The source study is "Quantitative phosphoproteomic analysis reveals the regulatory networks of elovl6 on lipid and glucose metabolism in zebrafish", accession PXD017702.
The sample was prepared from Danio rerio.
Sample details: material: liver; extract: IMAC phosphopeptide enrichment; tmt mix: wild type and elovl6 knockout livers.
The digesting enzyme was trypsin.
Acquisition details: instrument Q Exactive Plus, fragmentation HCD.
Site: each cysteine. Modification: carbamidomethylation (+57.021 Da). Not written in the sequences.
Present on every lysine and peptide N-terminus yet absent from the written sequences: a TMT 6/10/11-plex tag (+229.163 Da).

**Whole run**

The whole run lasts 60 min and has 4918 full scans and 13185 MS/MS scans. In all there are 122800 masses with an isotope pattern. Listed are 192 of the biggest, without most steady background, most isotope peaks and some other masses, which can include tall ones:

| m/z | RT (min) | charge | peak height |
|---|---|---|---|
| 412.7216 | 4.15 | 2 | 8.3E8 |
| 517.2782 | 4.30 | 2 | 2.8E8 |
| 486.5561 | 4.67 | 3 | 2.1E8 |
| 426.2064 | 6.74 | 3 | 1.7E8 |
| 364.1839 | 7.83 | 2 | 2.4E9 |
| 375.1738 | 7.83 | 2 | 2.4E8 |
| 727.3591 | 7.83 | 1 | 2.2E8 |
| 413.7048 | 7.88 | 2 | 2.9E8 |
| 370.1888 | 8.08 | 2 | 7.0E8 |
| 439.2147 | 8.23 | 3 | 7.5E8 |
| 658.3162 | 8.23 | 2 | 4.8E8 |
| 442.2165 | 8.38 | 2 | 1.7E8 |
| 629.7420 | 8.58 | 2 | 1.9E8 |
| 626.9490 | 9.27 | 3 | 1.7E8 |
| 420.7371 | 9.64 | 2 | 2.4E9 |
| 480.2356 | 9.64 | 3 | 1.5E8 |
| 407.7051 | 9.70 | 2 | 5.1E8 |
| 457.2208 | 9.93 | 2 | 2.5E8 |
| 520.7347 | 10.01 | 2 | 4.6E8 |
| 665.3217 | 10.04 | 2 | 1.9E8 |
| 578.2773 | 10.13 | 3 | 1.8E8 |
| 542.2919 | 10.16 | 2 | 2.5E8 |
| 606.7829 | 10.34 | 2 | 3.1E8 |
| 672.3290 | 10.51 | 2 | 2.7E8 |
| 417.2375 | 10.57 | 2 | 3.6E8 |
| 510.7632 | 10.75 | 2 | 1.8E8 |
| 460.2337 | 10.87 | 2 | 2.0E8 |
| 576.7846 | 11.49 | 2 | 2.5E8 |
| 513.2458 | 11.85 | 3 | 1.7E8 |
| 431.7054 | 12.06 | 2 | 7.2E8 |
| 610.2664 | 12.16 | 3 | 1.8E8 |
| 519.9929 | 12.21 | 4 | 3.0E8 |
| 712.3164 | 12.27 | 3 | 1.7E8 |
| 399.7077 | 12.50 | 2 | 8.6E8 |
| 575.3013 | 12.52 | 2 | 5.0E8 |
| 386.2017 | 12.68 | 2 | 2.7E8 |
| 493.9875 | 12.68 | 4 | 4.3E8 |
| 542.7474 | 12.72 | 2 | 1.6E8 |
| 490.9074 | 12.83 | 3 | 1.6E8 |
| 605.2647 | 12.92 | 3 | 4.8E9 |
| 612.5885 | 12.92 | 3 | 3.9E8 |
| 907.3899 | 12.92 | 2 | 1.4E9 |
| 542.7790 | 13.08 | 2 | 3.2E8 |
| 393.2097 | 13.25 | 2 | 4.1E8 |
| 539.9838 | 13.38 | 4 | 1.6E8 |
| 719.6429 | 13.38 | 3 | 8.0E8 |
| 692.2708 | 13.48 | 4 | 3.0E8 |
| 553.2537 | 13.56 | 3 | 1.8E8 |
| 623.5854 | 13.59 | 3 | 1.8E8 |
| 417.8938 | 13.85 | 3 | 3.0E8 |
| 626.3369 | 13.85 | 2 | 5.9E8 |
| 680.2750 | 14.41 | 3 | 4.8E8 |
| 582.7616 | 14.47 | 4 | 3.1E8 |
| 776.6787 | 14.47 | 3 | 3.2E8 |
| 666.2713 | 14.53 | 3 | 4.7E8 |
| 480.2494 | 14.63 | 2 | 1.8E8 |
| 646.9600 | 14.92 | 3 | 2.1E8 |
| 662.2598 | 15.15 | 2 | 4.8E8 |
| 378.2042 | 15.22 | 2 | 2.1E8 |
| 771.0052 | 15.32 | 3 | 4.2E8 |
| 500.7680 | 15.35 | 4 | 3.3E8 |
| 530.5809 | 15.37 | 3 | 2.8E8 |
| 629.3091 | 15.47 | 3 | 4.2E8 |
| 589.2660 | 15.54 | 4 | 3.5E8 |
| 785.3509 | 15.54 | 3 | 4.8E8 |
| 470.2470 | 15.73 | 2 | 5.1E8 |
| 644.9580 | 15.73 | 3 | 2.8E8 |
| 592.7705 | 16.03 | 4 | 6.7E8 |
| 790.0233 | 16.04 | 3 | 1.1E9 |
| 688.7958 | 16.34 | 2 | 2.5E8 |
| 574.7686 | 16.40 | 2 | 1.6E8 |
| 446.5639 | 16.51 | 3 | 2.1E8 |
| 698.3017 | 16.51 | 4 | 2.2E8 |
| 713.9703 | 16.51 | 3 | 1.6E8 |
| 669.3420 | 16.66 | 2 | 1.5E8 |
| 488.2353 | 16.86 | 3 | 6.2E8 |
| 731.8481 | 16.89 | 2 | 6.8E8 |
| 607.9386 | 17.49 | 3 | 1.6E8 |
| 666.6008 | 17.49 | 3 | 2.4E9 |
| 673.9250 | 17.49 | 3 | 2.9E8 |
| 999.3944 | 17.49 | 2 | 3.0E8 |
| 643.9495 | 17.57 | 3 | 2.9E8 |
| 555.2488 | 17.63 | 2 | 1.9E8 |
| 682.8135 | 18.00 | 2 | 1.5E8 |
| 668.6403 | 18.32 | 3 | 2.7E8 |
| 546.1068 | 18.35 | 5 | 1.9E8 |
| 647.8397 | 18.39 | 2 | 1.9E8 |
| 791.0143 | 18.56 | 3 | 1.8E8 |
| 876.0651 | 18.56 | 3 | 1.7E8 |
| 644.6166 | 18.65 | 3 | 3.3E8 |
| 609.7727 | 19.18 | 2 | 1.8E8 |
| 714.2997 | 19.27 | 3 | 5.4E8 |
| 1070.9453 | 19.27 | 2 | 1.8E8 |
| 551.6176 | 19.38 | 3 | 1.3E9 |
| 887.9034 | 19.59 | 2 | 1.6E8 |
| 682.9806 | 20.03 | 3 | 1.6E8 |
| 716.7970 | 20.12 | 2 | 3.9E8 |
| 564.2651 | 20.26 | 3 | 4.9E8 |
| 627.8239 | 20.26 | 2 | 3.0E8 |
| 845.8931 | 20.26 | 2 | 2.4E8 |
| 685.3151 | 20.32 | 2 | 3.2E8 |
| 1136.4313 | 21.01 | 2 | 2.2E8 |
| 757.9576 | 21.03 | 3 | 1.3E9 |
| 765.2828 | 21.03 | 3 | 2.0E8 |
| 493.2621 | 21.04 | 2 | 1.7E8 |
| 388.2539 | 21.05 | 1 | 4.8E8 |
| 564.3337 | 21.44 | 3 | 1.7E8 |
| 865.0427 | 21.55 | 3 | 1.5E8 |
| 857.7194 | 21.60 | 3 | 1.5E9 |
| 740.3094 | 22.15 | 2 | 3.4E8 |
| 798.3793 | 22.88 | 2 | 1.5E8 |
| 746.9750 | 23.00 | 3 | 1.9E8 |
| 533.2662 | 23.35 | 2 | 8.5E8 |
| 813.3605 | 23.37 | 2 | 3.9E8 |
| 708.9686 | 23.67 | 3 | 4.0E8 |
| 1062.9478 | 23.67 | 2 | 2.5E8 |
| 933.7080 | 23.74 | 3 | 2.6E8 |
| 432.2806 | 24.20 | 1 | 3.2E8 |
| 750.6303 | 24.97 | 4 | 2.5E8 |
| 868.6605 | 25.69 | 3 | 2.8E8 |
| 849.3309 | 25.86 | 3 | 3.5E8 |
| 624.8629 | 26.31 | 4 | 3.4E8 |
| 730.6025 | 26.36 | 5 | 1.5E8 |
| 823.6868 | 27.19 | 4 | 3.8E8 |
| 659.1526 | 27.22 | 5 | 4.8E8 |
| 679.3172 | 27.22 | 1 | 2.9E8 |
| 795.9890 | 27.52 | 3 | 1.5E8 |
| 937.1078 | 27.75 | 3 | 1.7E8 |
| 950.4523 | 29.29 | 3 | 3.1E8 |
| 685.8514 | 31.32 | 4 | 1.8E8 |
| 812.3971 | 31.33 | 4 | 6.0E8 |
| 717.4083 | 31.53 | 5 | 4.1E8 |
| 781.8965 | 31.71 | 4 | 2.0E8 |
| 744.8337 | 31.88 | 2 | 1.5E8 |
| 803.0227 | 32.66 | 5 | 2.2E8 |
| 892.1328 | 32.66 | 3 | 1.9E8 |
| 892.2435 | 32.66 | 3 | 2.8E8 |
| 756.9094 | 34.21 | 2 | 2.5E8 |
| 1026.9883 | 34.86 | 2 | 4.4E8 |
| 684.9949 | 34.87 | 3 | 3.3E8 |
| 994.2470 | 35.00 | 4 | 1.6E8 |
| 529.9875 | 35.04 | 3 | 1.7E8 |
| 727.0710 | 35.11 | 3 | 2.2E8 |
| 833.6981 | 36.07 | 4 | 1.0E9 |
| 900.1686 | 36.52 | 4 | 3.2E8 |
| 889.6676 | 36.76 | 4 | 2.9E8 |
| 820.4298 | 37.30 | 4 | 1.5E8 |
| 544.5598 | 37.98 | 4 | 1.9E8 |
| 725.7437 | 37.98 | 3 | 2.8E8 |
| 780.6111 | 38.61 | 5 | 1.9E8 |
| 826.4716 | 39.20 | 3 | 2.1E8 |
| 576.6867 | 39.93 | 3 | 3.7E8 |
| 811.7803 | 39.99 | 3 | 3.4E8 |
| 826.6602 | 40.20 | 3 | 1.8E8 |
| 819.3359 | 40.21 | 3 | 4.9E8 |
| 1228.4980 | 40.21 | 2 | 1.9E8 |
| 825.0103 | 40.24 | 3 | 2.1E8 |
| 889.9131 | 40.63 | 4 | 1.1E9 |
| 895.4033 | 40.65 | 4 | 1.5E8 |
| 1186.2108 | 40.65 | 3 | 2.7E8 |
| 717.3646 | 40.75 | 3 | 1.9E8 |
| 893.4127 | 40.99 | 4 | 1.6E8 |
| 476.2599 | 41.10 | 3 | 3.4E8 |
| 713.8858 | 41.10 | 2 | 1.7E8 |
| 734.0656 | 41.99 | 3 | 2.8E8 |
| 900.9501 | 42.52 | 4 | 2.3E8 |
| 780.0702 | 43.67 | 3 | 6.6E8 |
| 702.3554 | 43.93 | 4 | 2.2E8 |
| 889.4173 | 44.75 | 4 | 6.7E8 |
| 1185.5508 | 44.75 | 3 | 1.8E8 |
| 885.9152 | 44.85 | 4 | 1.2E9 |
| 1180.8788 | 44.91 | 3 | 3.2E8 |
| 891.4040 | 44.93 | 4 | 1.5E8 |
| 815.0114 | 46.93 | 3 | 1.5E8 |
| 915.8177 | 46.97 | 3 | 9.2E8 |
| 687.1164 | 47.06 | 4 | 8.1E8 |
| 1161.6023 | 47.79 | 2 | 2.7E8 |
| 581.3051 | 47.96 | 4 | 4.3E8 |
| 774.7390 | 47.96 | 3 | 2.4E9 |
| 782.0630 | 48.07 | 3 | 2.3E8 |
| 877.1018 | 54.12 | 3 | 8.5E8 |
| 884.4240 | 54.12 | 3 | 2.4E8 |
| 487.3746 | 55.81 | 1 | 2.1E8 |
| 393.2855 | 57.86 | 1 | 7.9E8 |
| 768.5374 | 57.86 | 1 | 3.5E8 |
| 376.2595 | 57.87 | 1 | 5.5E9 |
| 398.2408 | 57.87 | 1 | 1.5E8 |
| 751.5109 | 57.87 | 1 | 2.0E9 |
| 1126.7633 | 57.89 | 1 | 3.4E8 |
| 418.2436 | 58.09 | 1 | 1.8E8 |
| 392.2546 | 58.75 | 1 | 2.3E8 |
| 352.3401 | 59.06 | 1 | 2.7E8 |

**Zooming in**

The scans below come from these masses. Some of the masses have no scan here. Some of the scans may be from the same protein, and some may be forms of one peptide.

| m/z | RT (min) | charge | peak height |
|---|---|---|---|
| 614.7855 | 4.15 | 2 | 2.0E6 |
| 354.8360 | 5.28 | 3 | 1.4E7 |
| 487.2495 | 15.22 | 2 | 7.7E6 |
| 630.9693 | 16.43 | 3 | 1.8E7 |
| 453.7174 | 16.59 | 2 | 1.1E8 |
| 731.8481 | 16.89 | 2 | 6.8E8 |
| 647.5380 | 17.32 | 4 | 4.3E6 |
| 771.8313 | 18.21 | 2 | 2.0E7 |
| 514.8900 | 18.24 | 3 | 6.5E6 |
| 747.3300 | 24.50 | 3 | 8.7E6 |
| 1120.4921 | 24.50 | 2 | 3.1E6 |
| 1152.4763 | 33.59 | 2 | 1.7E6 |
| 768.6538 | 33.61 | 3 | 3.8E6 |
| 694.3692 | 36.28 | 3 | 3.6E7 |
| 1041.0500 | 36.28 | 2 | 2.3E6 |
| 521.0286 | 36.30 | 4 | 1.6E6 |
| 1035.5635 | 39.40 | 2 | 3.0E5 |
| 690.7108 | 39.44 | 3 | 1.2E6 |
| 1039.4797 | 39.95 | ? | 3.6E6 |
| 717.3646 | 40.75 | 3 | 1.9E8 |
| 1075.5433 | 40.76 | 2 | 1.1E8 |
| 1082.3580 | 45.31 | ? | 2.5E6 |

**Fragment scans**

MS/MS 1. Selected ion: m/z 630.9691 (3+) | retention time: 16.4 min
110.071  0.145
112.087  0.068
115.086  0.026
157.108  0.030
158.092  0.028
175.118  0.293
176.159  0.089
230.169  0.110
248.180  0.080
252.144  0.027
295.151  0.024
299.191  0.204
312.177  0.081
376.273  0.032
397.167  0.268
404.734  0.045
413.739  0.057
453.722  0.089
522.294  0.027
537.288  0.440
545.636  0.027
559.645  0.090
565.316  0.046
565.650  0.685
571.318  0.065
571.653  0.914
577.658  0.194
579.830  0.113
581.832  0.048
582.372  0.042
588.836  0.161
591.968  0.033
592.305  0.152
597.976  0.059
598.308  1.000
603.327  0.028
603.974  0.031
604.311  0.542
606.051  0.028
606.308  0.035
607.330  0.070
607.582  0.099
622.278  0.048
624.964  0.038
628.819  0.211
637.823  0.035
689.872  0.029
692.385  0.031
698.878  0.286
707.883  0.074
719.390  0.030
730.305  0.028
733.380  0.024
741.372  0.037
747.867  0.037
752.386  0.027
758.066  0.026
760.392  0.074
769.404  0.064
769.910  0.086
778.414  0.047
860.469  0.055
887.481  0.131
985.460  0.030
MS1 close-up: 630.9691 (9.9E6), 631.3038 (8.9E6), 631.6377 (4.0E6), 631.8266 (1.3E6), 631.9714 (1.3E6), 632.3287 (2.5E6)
Interpretation: S(+79.97)PQQRPALS(+79.97)PQHR (0.99)
Protein: Serine/threonine-protein kinase PRP4 homolog (prpf4bb, A0AB32TIC0)
Interpreted peaks:
  110.071 immonium H
  112.087 immonium R-17
  157.108 y1-18
  158.092 y1-17
  175.118 y1
  230.169 cleaved tag
  295.151 y2-17
  312.177 y2
  397.167 b1
  404.734 b5-98(2+)
  453.722 b5(2+)
  522.294 y9-98(2+)
  537.288 y4
  598.308 precursor-98(3+)
  606.308 y5-98
  607.330 internal-PQQRP
  622.278 b3
  624.964 precursor-18(3+)
  628.819 b9-98(2+)
  698.878 y12-98(2+)
  719.390 y6-98
  741.372 b11-98(2+)
  747.867 y12(2+)
  887.481 y8-98
  985.460 y8

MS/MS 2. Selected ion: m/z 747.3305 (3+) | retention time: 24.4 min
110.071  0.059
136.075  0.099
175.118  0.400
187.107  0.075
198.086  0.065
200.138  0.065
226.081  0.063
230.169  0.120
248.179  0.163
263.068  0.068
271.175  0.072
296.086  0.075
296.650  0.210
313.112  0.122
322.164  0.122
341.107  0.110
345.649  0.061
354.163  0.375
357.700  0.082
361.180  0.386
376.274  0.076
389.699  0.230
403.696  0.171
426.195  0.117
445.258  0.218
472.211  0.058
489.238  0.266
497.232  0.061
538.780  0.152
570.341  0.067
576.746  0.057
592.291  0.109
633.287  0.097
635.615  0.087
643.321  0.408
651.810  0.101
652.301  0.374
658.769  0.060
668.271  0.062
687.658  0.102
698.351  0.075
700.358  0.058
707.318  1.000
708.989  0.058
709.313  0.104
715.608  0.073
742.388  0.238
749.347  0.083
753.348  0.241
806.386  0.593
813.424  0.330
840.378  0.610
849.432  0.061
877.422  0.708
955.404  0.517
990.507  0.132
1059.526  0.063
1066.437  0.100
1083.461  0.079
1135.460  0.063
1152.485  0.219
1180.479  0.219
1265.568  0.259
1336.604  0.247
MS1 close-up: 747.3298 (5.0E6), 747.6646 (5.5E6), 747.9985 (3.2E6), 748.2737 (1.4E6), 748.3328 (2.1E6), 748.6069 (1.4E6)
Interpretation: SQM(+15.99)DVALS(+79.97)QDSTYQGER (0.99)
Protein: Regulator of nonsense transcripts 1 (upf1, F1RCY6)
Interpreted peaks:
  136.075 immonium Y
  175.118 y1
  230.169 cleaved tag
  263.068 internal-M(+15.99)D
  361.180 y3
  445.258 b2
  472.211 y4-17
  489.238 y4
  576.746 y10-98(2+)
  592.291 b3
  633.287 y11-98(2+)
  643.321 b4-64
  652.301 y5
  707.318 b4
  742.388 b5-64
  753.348 y6
  806.386 b5
  813.424 b6-64
  840.378 y7
  849.432 a6
  877.422 b6
  955.404 y8
  990.507 b7
  1059.526 b8-98
  1066.437 y9-17
  1083.461 y9
  1152.485 y10-98
  1265.568 y11-98
  1336.604 y12-98

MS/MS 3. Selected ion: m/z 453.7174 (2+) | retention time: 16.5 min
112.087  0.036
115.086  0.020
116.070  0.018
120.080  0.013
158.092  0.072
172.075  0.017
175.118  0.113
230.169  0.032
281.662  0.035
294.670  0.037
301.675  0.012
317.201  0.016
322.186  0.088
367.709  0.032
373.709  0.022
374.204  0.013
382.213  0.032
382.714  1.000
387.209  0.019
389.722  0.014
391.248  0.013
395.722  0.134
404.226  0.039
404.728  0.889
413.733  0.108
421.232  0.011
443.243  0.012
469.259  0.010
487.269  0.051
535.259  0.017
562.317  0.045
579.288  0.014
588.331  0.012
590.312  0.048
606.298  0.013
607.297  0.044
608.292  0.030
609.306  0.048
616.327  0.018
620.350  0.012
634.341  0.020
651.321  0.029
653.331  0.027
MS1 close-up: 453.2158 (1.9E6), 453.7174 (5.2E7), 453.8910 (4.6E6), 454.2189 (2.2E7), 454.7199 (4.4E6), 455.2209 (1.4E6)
Interpretation: no confident match

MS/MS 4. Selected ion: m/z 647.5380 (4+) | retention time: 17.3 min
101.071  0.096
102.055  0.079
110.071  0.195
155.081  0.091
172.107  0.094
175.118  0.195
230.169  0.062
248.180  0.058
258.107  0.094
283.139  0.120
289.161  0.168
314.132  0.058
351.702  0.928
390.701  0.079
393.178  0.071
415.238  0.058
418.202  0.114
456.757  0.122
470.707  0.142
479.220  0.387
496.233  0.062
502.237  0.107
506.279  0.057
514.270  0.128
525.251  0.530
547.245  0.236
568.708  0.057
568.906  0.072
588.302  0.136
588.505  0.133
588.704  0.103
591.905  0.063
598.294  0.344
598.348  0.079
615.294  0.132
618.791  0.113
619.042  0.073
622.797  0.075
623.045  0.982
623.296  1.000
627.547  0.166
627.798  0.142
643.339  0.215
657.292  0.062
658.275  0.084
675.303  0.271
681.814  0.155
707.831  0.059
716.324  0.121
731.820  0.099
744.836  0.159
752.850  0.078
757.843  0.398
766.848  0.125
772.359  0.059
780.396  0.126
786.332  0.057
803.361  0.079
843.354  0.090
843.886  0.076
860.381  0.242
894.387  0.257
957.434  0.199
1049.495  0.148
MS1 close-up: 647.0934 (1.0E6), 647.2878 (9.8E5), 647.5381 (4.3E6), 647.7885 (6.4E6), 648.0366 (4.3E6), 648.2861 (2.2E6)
Interpretation: EFHHGPDPT(+79.97)DSTPGQQEENR (0.90)
Protein: Endoplasmic reticulum protein 44 (erp44, Q6P3G9)
Interpreted peaks:
  101.071 immonium Q
  102.055 immonium E
  110.071 immonium H
  155.081 internal-GP
  175.118 y1
  230.169 cleaved tag
  258.107 internal-QE
  283.139 internal-PGQ
  289.161 y2
  390.701 b4(2+)
  393.178 y6-18(2+)
  418.202 y3
  470.707 y8-17(2+)
  479.220 y8(2+)
  506.279 b2
  525.251 b7(2+)
  547.245 y4
  615.294 b9-98(2+)
  643.339 b3
  657.292 y5-18
  658.275 y5-17
  675.303 y5
  716.324 b11-98(2+)
  766.848 b12-98(2+)
  780.396 b4
  786.332 y6-17
  803.361 y6
  843.354 y7-17
  843.886 b14-98(2+)
  860.381 y7
  957.434 y8
  1049.495 b7

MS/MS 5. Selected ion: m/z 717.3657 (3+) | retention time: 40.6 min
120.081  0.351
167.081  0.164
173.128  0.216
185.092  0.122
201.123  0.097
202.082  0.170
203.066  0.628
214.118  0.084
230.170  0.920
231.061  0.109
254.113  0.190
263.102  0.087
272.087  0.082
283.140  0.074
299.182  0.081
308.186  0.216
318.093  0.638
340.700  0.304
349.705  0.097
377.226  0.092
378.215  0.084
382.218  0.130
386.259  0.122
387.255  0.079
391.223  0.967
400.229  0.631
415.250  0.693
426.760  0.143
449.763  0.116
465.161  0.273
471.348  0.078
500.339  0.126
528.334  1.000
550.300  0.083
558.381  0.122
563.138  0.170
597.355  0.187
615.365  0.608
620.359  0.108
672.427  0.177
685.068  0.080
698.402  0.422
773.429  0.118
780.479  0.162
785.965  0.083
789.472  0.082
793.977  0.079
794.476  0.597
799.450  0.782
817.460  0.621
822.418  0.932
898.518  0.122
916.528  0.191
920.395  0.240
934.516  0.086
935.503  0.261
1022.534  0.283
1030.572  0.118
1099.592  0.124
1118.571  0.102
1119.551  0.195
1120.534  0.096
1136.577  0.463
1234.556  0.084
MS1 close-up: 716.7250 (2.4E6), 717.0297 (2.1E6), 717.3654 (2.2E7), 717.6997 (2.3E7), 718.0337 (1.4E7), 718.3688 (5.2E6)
Interpretation: GGAISTTVNSIKFDS(+79.97)D (0.99)
Protein: Nucleolar and coiled-body phosphoprotein 1 isoform X2 (nolc1, A0AB32T3A9)
Interpreted peaks:
  120.081 immonium F
  173.128 internal-IS-28
  201.123 internal-IS
  202.082 internal-NS
  203.066 y2-98
  214.118 internal-VN
  230.170 cleaved tag
  263.102 internal-FD
  318.093 y3-98
  387.255 a3
  415.250 b3
  465.161 y4-98
  471.348 internal-IK
  500.339 a4
  528.334 b4
  558.381 internal-SIK
  563.138 y4
  597.355 b5-18
  615.365 b5
  620.359 internal-KFD
  672.427 internal-NSIK
  698.402 b6-18
  785.965 b12-17(2+)
  794.476 b12(2+)
  799.450 b7-18
  817.460 b7
  822.418 y5-98
  898.518 b8-18
  916.528 b8
  920.395 y5
  935.503 y6-98
  1022.534 y7-98
  1030.572 b9
  1099.592 b10-18
  1136.577 y8-98
  1234.556 y8

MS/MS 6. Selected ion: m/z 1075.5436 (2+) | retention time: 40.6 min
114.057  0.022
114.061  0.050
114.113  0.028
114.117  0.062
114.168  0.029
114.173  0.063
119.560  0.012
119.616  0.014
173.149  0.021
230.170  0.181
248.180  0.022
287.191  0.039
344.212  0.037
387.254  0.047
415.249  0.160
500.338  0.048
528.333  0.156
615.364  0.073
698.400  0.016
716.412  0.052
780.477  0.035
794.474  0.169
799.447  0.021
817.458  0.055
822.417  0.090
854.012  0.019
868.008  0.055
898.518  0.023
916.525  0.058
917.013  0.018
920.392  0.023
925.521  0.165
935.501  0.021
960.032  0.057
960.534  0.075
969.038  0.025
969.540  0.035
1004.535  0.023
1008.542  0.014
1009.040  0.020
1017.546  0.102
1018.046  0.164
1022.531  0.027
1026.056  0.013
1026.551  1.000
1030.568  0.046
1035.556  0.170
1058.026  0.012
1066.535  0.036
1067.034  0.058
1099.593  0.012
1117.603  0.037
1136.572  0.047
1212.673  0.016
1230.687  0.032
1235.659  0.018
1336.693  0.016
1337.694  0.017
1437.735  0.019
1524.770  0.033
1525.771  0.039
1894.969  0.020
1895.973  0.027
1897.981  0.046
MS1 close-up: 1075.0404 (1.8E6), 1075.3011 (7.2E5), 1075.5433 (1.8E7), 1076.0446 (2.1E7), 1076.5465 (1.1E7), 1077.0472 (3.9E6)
Same neutral mass as scan 5, at another charge and at about the same time. The peaks in common include that scan's b3, b4, b5, b7, b8, b9, b12(2+) and y5.
Interpretation: GGAISTTVNSIKFDS(+79.97)D (0.99)
Protein: Nucleolar and coiled-body phosphoprotein 1 isoform X2 (nolc1, A0AB32T3A9)
Interpreted peaks:
  230.170 cleaved tag
  287.191 b1
  344.212 b2
  387.254 a3
  415.249 b3
  500.338 a4
  528.333 b4
  615.364 b5
  698.400 b6-18
  716.412 b6
  794.474 b12(2+)
  799.447 b7-18
  817.458 b7
  822.417 y5-98
  868.008 b13(2+)
  898.518 b8-18
  916.525 b8
  917.013 b14-17(2+)
  920.392 y5
  925.521 b14(2+)
  935.501 y6-98
  960.032 b15-98(2+)
  960.534 b15-98(2+) 13C
  1022.531 y7-98
  1026.551 precursor-98(2+)
  1030.568 b9
  1066.535 precursor-18(2+)
  1067.034 precursor-17(2+)
  1099.593 b10-18
  1117.603 b10
  1136.572 y8-98
  1212.673 b11-18
  1230.687 b11
  1336.693 y10-98
  1337.694 y10-98 13C
  1437.735 y11-98
  1524.770 y12-98
  1525.771 y12-98 13C

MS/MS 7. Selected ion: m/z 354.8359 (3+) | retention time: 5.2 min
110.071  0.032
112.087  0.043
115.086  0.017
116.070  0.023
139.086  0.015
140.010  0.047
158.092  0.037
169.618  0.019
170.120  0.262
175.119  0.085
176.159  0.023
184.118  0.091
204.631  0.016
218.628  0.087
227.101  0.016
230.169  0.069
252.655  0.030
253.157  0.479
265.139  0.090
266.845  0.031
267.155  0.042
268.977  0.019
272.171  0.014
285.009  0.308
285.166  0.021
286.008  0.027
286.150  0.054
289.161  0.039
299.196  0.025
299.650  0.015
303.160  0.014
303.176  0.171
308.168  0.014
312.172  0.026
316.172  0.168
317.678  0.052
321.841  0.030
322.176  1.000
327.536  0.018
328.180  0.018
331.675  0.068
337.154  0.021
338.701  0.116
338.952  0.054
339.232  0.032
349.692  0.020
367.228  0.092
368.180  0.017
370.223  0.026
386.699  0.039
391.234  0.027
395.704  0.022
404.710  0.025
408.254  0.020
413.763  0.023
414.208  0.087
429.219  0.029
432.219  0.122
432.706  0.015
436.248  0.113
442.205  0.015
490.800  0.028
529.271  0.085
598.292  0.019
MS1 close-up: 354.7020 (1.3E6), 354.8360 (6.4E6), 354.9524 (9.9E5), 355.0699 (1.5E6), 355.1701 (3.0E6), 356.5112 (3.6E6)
Interpretation: no peptide assigned

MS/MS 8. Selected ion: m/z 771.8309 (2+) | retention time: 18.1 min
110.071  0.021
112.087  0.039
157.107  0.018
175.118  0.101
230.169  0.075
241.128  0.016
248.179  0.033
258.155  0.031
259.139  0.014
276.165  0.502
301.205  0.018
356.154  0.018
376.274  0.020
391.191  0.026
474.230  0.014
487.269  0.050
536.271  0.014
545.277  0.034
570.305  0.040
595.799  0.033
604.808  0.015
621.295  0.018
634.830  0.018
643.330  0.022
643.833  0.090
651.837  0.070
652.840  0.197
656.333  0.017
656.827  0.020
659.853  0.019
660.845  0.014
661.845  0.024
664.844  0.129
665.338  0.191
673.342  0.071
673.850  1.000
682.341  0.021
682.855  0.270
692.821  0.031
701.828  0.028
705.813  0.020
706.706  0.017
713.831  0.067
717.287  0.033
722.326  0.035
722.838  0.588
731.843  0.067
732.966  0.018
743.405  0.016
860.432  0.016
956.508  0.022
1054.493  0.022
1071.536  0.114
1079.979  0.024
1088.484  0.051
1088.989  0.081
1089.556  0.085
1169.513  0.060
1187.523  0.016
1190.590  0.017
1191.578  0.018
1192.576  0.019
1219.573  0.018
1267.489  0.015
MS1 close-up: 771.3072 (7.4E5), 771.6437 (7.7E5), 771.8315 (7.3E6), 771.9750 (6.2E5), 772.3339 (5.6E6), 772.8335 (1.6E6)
Interpretation: AGET(+79.97)RFT(+79.97)DTR (0.99)
Protein: Elongation factor 2b (eef2b, Q6P3J5)
Interpreted peaks:
  112.087 immonium R-17
  157.107 y1-18
  175.118 y1
  230.169 cleaved tag
  258.155 y2-18
  259.139 y2-17
  276.165 y2
  301.205 b1
  391.191 y3
  474.230 y4-98
  487.269 b3
  570.305 b4-98
  621.295 y5-98
  722.838 precursor-98(2+)
  1054.493 b7-98
  1169.513 b8-98
  1267.489 b8

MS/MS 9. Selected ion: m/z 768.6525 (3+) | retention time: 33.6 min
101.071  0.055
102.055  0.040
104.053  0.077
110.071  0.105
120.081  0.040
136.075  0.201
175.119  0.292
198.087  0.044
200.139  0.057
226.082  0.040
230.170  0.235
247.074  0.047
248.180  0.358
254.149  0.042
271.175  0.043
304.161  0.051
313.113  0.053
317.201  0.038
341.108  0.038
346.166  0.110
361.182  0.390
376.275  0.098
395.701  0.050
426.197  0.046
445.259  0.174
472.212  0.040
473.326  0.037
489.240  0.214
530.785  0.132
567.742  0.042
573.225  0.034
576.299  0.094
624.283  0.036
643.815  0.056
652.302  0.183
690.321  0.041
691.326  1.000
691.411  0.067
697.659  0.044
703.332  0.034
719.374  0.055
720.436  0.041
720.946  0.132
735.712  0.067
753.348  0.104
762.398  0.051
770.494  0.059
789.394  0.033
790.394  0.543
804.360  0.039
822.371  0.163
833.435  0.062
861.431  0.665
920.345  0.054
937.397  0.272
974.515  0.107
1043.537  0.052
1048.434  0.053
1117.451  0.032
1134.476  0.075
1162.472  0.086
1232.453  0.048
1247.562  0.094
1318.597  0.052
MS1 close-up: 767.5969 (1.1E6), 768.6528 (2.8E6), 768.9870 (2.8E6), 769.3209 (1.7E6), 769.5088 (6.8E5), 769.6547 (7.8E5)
Relative to scan 2, the neutral mass is about 63.97 Da heavier. Recurring here: that scan's b2, y1, y3, y4, y5 and y6.
Interpretation: SQMDVALS(+79.97)QDS(+79.97)TYQGER (0.98)
Protein: Regulator of nonsense transcripts 1 (upf1, F1RCY6)
Interpreted peaks:
  101.071 immonium Q
  102.055 immonium E
  104.053 immonium M
  136.075 immonium Y
  175.119 y1
  230.170 cleaved tag
  247.074 internal-MD
  304.161 y2
  317.201 b1
  361.182 y3
  445.259 b2
  472.212 y4-17
  489.240 y4
  576.299 b3
  652.302 y5
  691.326 b4
  753.348 y6
  762.398 a5
  790.394 b5
  822.371 y7-98
  833.435 a6
  861.431 b6
  920.345 y7
  937.397 y8-98
  974.515 b7
  1043.537 b8-98
  1232.453 y10-98

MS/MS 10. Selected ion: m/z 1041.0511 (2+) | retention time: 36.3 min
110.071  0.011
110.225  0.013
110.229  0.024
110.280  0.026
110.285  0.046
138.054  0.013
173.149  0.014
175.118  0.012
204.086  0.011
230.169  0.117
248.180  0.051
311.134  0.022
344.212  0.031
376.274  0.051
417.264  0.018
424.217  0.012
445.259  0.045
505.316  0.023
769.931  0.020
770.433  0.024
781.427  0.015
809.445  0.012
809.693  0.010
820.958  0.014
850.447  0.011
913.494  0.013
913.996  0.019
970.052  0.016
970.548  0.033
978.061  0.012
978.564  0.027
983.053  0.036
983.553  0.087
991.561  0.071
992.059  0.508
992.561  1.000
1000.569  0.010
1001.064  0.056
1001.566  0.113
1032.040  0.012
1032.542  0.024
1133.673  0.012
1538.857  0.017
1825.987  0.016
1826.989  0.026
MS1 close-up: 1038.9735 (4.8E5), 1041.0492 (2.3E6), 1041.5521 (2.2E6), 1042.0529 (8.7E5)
Interpretation: NTPSFKS(+79.97)FEEK (0.98)
Protein: Tumor protein D52 isoform X1 (tpd52, A0A8M2B6H9)
Interpreted peaks:
  230.169 cleaved tag
  344.212 b1
  376.274 y1
  417.264 a2
  445.259 b2
  505.316 y2
  769.931 y9-98(2+)
  770.433 y9-98(2+) 13C
  781.427 y4
  850.447 y5-98
  992.059 precursor-98(2+)
  992.561 precursor-98(2+) 13C
  1032.040 precursor-18(2+)
  1032.542 precursor-17(2+)
  1133.673 b6
  1538.857 y9-98

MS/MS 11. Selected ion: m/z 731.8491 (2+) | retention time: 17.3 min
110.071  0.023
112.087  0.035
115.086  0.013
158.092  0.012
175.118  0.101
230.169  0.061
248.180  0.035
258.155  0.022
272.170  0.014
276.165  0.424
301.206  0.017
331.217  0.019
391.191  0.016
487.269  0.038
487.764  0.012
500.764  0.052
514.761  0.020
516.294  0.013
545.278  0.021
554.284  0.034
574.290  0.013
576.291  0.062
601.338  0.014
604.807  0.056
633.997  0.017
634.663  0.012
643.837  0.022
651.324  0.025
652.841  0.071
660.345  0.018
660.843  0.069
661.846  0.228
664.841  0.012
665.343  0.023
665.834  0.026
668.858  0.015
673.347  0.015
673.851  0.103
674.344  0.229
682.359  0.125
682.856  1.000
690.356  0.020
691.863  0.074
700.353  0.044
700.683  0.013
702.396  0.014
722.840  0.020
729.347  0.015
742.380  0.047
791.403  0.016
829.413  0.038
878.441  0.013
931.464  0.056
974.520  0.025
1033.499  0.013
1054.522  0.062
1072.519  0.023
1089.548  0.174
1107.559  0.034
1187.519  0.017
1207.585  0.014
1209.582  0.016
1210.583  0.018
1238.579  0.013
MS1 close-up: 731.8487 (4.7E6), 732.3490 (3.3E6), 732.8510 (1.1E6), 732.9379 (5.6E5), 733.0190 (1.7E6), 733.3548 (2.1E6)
Compared with scan 8, this peptide measures about 79.96 Da lighter. Recurring here: that scan's b1, b3, y1, y2 and y3. Shifted by that mass: that scan's b8 to 1187.519.
Interpretation: AGETRFT(+79.97)DTR (0.50); alternatively AGET(+79.97)RFTDTR (0.45)
Protein: Elongation factor 2b (eef2b, Q6P3J5)
Interpreted peaks under the best match:
  112.087 immonium R-17
  158.092 y1-17
  175.118 y1
  230.169 cleaved tag
  258.155 y2-18
  276.165 y2
  301.206 b1
  391.191 y3
  487.269 b3
  487.764 b7-98(2+)
  545.278 b8-98(2+)
  682.856 precursor-98(2+)
  722.840 precursor-18(2+)
  878.441 y7-98
  974.520 b7-98
  1089.548 b8-98
  1187.519 b8

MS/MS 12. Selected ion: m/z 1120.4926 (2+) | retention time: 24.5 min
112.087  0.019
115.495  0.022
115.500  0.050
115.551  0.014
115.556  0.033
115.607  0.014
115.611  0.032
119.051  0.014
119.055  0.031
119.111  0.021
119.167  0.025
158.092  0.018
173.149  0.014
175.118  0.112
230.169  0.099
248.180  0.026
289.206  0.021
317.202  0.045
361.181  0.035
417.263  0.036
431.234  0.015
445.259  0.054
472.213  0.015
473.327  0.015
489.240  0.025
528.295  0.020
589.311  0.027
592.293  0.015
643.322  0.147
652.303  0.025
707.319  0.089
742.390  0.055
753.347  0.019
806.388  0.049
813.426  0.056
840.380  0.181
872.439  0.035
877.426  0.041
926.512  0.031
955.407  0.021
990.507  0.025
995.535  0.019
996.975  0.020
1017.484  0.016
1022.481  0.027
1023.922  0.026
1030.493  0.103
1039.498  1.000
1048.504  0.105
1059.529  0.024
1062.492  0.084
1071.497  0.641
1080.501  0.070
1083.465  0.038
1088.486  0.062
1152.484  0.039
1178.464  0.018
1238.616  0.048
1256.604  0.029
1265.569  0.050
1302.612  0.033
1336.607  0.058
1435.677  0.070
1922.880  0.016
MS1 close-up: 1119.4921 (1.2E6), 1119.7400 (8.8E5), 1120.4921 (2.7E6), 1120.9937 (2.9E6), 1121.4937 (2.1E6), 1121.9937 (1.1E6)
Same neutral mass as scan 2, at another charge and at about the same time. Shared peaks include that scan's y1, y3, y4, y5, y6, y7, y8 and y9.
Interpretation: SQM(+15.99)DVALS(+79.97)QDSTYQGER (0.99)
Protein: Regulator of nonsense transcripts 1 (upf1, F1RCY6)
Interpreted peaks:
  112.087 immonium R-17
  158.092 y1-17
  175.118 y1
  230.169 cleaved tag
  289.206 a1
  317.202 b1
  361.181 y3
  417.263 a2
  445.259 b2
  472.213 y4-17
  489.240 y4
  528.295 b3-64
  592.293 b3
  643.322 b4-64
  652.303 y5
  707.319 b4
  742.390 b5-64
  753.347 y6
  806.388 b5
  813.426 b6-64
  840.380 y7
  877.426 b6
  926.512 b7-64
  955.407 y8
  990.507 b7
  1059.529 b8-98
  1071.497 precursor-98(2+)
  1083.465 y9
  1088.486 precursor-64(2+)
  1152.484 y10-98
  1265.569 y11-98
  1302.612 b10-98
  1336.607 y12-98
  1435.677 y13-98

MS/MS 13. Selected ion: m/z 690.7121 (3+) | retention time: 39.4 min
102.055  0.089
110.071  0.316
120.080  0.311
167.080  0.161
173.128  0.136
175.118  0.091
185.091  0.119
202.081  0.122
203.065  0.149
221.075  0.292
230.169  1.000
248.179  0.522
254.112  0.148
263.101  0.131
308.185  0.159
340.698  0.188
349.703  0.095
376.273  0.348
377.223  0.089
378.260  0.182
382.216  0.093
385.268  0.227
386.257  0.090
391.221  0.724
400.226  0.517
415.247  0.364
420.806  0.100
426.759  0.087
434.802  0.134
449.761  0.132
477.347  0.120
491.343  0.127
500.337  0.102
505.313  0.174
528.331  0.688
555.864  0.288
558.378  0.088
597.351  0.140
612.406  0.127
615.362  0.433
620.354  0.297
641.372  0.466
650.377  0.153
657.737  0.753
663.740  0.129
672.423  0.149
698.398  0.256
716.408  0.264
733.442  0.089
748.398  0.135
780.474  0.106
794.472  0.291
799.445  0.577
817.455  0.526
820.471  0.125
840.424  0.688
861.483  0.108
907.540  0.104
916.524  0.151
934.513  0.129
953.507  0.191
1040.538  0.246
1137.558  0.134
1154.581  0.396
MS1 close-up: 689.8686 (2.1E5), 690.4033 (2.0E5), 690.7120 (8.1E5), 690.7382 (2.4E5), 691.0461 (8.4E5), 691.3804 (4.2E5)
Against scan 6, the neutral mass is about 79.96 Da lighter. The peaks in common include that scan's b3, b4, b5, b6, b7, b8 and b12(2+). Shifted by that mass: scan 6's y5 to 840.424.
Interpretation: GGAISTTVNSIKFDSD (0.99)
Protein: Nucleolar and coiled-body phosphoprotein 1 isoform X2 (nolc1, A0AB32T3A9)
Interpreted peaks:
  120.080 immonium F
  203.065 y2-18
  221.075 y2
  230.169 cleaved tag
  415.247 b3
  500.337 a4
  528.331 b4
  558.378 internal-SIK
  597.351 b5-18
  615.362 b5
  620.354 internal-KFD
  672.423 internal-NSIK
  698.398 b6-18
  716.408 b6
  733.442 internal-IKFD
  794.472 b12(2+)
  799.445 b7-18
  817.455 b7
  840.424 y5
  916.524 b8
  953.507 y6
  1040.538 y7
  1137.558 y8-17
  1154.581 y8

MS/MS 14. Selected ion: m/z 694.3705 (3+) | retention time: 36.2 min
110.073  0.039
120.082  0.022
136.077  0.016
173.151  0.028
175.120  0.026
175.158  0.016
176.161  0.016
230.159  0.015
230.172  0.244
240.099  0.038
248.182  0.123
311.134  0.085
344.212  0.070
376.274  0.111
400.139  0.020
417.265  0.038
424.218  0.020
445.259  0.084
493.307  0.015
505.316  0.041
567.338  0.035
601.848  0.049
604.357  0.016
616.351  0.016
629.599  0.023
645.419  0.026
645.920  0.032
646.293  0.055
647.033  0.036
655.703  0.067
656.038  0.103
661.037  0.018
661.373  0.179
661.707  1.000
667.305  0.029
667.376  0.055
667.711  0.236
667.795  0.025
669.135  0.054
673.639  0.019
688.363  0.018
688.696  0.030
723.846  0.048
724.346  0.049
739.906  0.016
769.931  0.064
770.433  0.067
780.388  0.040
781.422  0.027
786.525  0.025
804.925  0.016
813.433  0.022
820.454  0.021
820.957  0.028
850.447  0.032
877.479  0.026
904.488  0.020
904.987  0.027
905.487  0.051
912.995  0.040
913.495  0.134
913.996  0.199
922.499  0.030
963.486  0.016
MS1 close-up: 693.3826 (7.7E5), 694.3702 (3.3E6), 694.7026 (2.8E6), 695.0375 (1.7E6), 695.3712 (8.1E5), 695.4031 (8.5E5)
The same neutral mass as scan 10, in a different charge state and at about the same time. The peaks in common include that scan's b1, b2, y1, y2 and y4.
Interpretation: NTPSFKS(+79.97)FEEK (0.99)
Protein: Tumor protein D52 isoform X1 (tpd52, A0A8M2B6H9)
Interpreted peaks:
  120.082 immonium F
  230.172 cleaved tag
  344.212 b1
  376.274 y1
  417.265 a2
  445.259 b2
  505.316 y2
  567.338 b6(2+)
  601.848 b7-98(2+)
  604.357 y6-98(2+)
  616.351 y3-18
  661.707 precursor-98(3+)
  688.363 precursor-18(3+)
  688.696 precursor-17(3+)
  739.906 b9-98(2+)
  769.931 y9-98(2+)
  770.433 y9-98(2+) 13C
  781.422 y4
  820.454 y10-98(2+)
  820.957 y10-98(2+) 13C
  850.447 y5-98

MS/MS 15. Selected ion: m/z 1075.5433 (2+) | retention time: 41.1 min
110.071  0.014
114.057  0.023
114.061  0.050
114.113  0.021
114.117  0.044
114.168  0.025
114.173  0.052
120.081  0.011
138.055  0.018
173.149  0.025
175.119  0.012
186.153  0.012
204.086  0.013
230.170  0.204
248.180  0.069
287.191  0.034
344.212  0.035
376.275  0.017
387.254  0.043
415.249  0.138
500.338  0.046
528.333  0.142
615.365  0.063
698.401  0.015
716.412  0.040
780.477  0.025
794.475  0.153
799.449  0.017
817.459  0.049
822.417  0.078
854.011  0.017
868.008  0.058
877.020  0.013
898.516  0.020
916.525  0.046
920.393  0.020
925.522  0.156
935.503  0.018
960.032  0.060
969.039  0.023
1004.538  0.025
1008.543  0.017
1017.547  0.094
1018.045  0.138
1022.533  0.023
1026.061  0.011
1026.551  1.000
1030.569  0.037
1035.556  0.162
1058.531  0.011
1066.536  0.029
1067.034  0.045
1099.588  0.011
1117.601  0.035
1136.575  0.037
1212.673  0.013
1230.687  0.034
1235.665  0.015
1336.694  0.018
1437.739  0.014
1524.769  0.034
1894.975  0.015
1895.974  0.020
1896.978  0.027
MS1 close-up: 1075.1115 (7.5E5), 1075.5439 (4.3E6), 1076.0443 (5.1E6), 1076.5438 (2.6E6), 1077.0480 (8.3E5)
The same precursor as scan 6. Recurring here: that scan's b8, b9, b10, b11, b12(2+), b13(2+), b14(2+) and y5.
Interpretation: GGAISTTVNSIKFDS(+79.97)D (0.99)
Protein: Nucleolar and coiled-body phosphoprotein 1 isoform X2 (nolc1, A0AB32T3A9)
Interpreted peaks:
  120.081 immonium F
  230.170 cleaved tag
  287.191 b1
  344.212 b2
  387.254 a3
  415.249 b3
  500.338 a4
  528.333 b4
  615.365 b5
  698.401 b6-18
  716.412 b6
  794.475 b12(2+)
  799.449 b7-18
  817.459 b7
  822.417 y5-98
  868.008 b13(2+)
  898.516 b8-18
  916.525 b8
  920.393 y5
  925.522 b14(2+)
  935.503 y6-98
  960.032 b15-98(2+)
  1022.533 y7-98
  1026.551 precursor-98(2+)
  1030.569 b9
  1066.536 precursor-18(2+)
  1067.034 precursor-17(2+)
  1099.588 b10-18
  1117.601 b10
  1136.575 y8-98
  1212.673 b11-18
  1230.687 b11
  1336.694 y10-98
  1437.739 y11-98
  1524.769 y12-98

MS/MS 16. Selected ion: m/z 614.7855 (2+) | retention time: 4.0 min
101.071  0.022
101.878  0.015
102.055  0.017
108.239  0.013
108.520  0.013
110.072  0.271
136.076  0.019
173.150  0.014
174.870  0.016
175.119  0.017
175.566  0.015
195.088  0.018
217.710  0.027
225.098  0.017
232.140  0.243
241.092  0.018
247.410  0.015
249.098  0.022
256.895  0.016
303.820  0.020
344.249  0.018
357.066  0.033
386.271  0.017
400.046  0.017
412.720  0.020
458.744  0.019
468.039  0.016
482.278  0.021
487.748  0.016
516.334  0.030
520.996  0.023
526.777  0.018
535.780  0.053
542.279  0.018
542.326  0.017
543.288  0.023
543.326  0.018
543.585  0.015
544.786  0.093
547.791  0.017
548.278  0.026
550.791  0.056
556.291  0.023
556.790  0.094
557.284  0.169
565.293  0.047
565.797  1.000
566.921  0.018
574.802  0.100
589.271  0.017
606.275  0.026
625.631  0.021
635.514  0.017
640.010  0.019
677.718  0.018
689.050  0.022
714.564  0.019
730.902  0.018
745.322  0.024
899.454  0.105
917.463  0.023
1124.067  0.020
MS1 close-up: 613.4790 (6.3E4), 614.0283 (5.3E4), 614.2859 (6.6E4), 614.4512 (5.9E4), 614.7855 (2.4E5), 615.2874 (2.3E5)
Interpretation: RS(+79.97)SNQDGR (0.25); alternatively RSS(+79.97)NQDGR (0.20)
Protein: [histone H3]-dimethyl-L-lysine(36) demethylase (kdm2aa, A0A8M2B724), if the peptide is right
Interpreted peaks under the best match:
  101.071 immonium Q
  175.119 y1
  232.140 y2
  386.271 b1
  542.326 b3-98
  565.797 precursor-98(2+)
  589.271 y5
  606.275 precursor-17(2+)
  745.322 y7-98
  899.454 b6-98

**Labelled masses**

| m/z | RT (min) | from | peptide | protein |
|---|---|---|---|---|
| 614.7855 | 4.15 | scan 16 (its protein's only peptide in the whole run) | RS(+79.97)SNQDGR (only a guess) | kdm2aa, if the peptide is right (rests on one peptide) |
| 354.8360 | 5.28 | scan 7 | no label | - |
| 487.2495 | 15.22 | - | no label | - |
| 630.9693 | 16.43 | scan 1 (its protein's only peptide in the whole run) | S(+79.97)PQQRPALS(+79.97)PQHR | prpf4bb (rests on one peptide) |
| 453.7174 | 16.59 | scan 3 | no label | - |
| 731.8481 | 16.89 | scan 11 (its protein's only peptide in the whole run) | AGETRFT(+79.97)DTR (site uncertain) | eef2b (rests on one peptide) |
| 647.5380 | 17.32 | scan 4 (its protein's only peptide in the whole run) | EFHHGPDPT(+79.97)DSTPGQQEENR | erp44 (rests on one peptide) |
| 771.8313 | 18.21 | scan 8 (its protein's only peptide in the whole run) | AGET(+79.97)RFT(+79.97)DTR | eef2b (rests on one peptide) |
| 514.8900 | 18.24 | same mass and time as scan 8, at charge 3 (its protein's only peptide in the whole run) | AGET(+79.97)RFT(+79.97)DTR | eef2b (rests on one peptide) |
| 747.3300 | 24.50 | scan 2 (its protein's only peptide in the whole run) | SQM(+15.99)DVALS(+79.97)QDSTYQGER | upf1 (rests on one peptide) |
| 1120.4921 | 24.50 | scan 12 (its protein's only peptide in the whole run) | SQM(+15.99)DVALS(+79.97)QDSTYQGER | upf1 (rests on one peptide) |
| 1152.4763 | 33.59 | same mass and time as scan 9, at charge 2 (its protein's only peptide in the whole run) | SQMDVALS(+79.97)QDS(+79.97)TYQGER | upf1 (rests on one peptide) |
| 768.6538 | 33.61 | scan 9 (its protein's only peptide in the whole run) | SQMDVALS(+79.97)QDS(+79.97)TYQGER | upf1 (rests on one peptide) |
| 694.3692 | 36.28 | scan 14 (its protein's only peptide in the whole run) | NTPSFKS(+79.97)FEEK | tpd52 (rests on one peptide) |
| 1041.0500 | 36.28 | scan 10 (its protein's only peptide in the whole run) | NTPSFKS(+79.97)FEEK | tpd52 (rests on one peptide) |
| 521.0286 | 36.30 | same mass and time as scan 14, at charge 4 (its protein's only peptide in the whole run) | NTPSFKS(+79.97)FEEK | tpd52 (rests on one peptide) |
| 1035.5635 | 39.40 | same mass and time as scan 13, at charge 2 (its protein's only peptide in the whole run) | GGAISTTVNSIKFDSD | nolc1 (rests on one peptide) |
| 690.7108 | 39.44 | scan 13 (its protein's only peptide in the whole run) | GGAISTTVNSIKFDSD | nolc1 (rests on one peptide) |
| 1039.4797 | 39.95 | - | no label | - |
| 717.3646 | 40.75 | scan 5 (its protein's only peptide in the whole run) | GGAISTTVNSIKFDS(+79.97)D | nolc1 (rests on one peptide) |
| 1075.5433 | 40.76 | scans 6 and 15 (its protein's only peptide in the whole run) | GGAISTTVNSIKFDS(+79.97)D | nolc1 (rests on one peptide) |
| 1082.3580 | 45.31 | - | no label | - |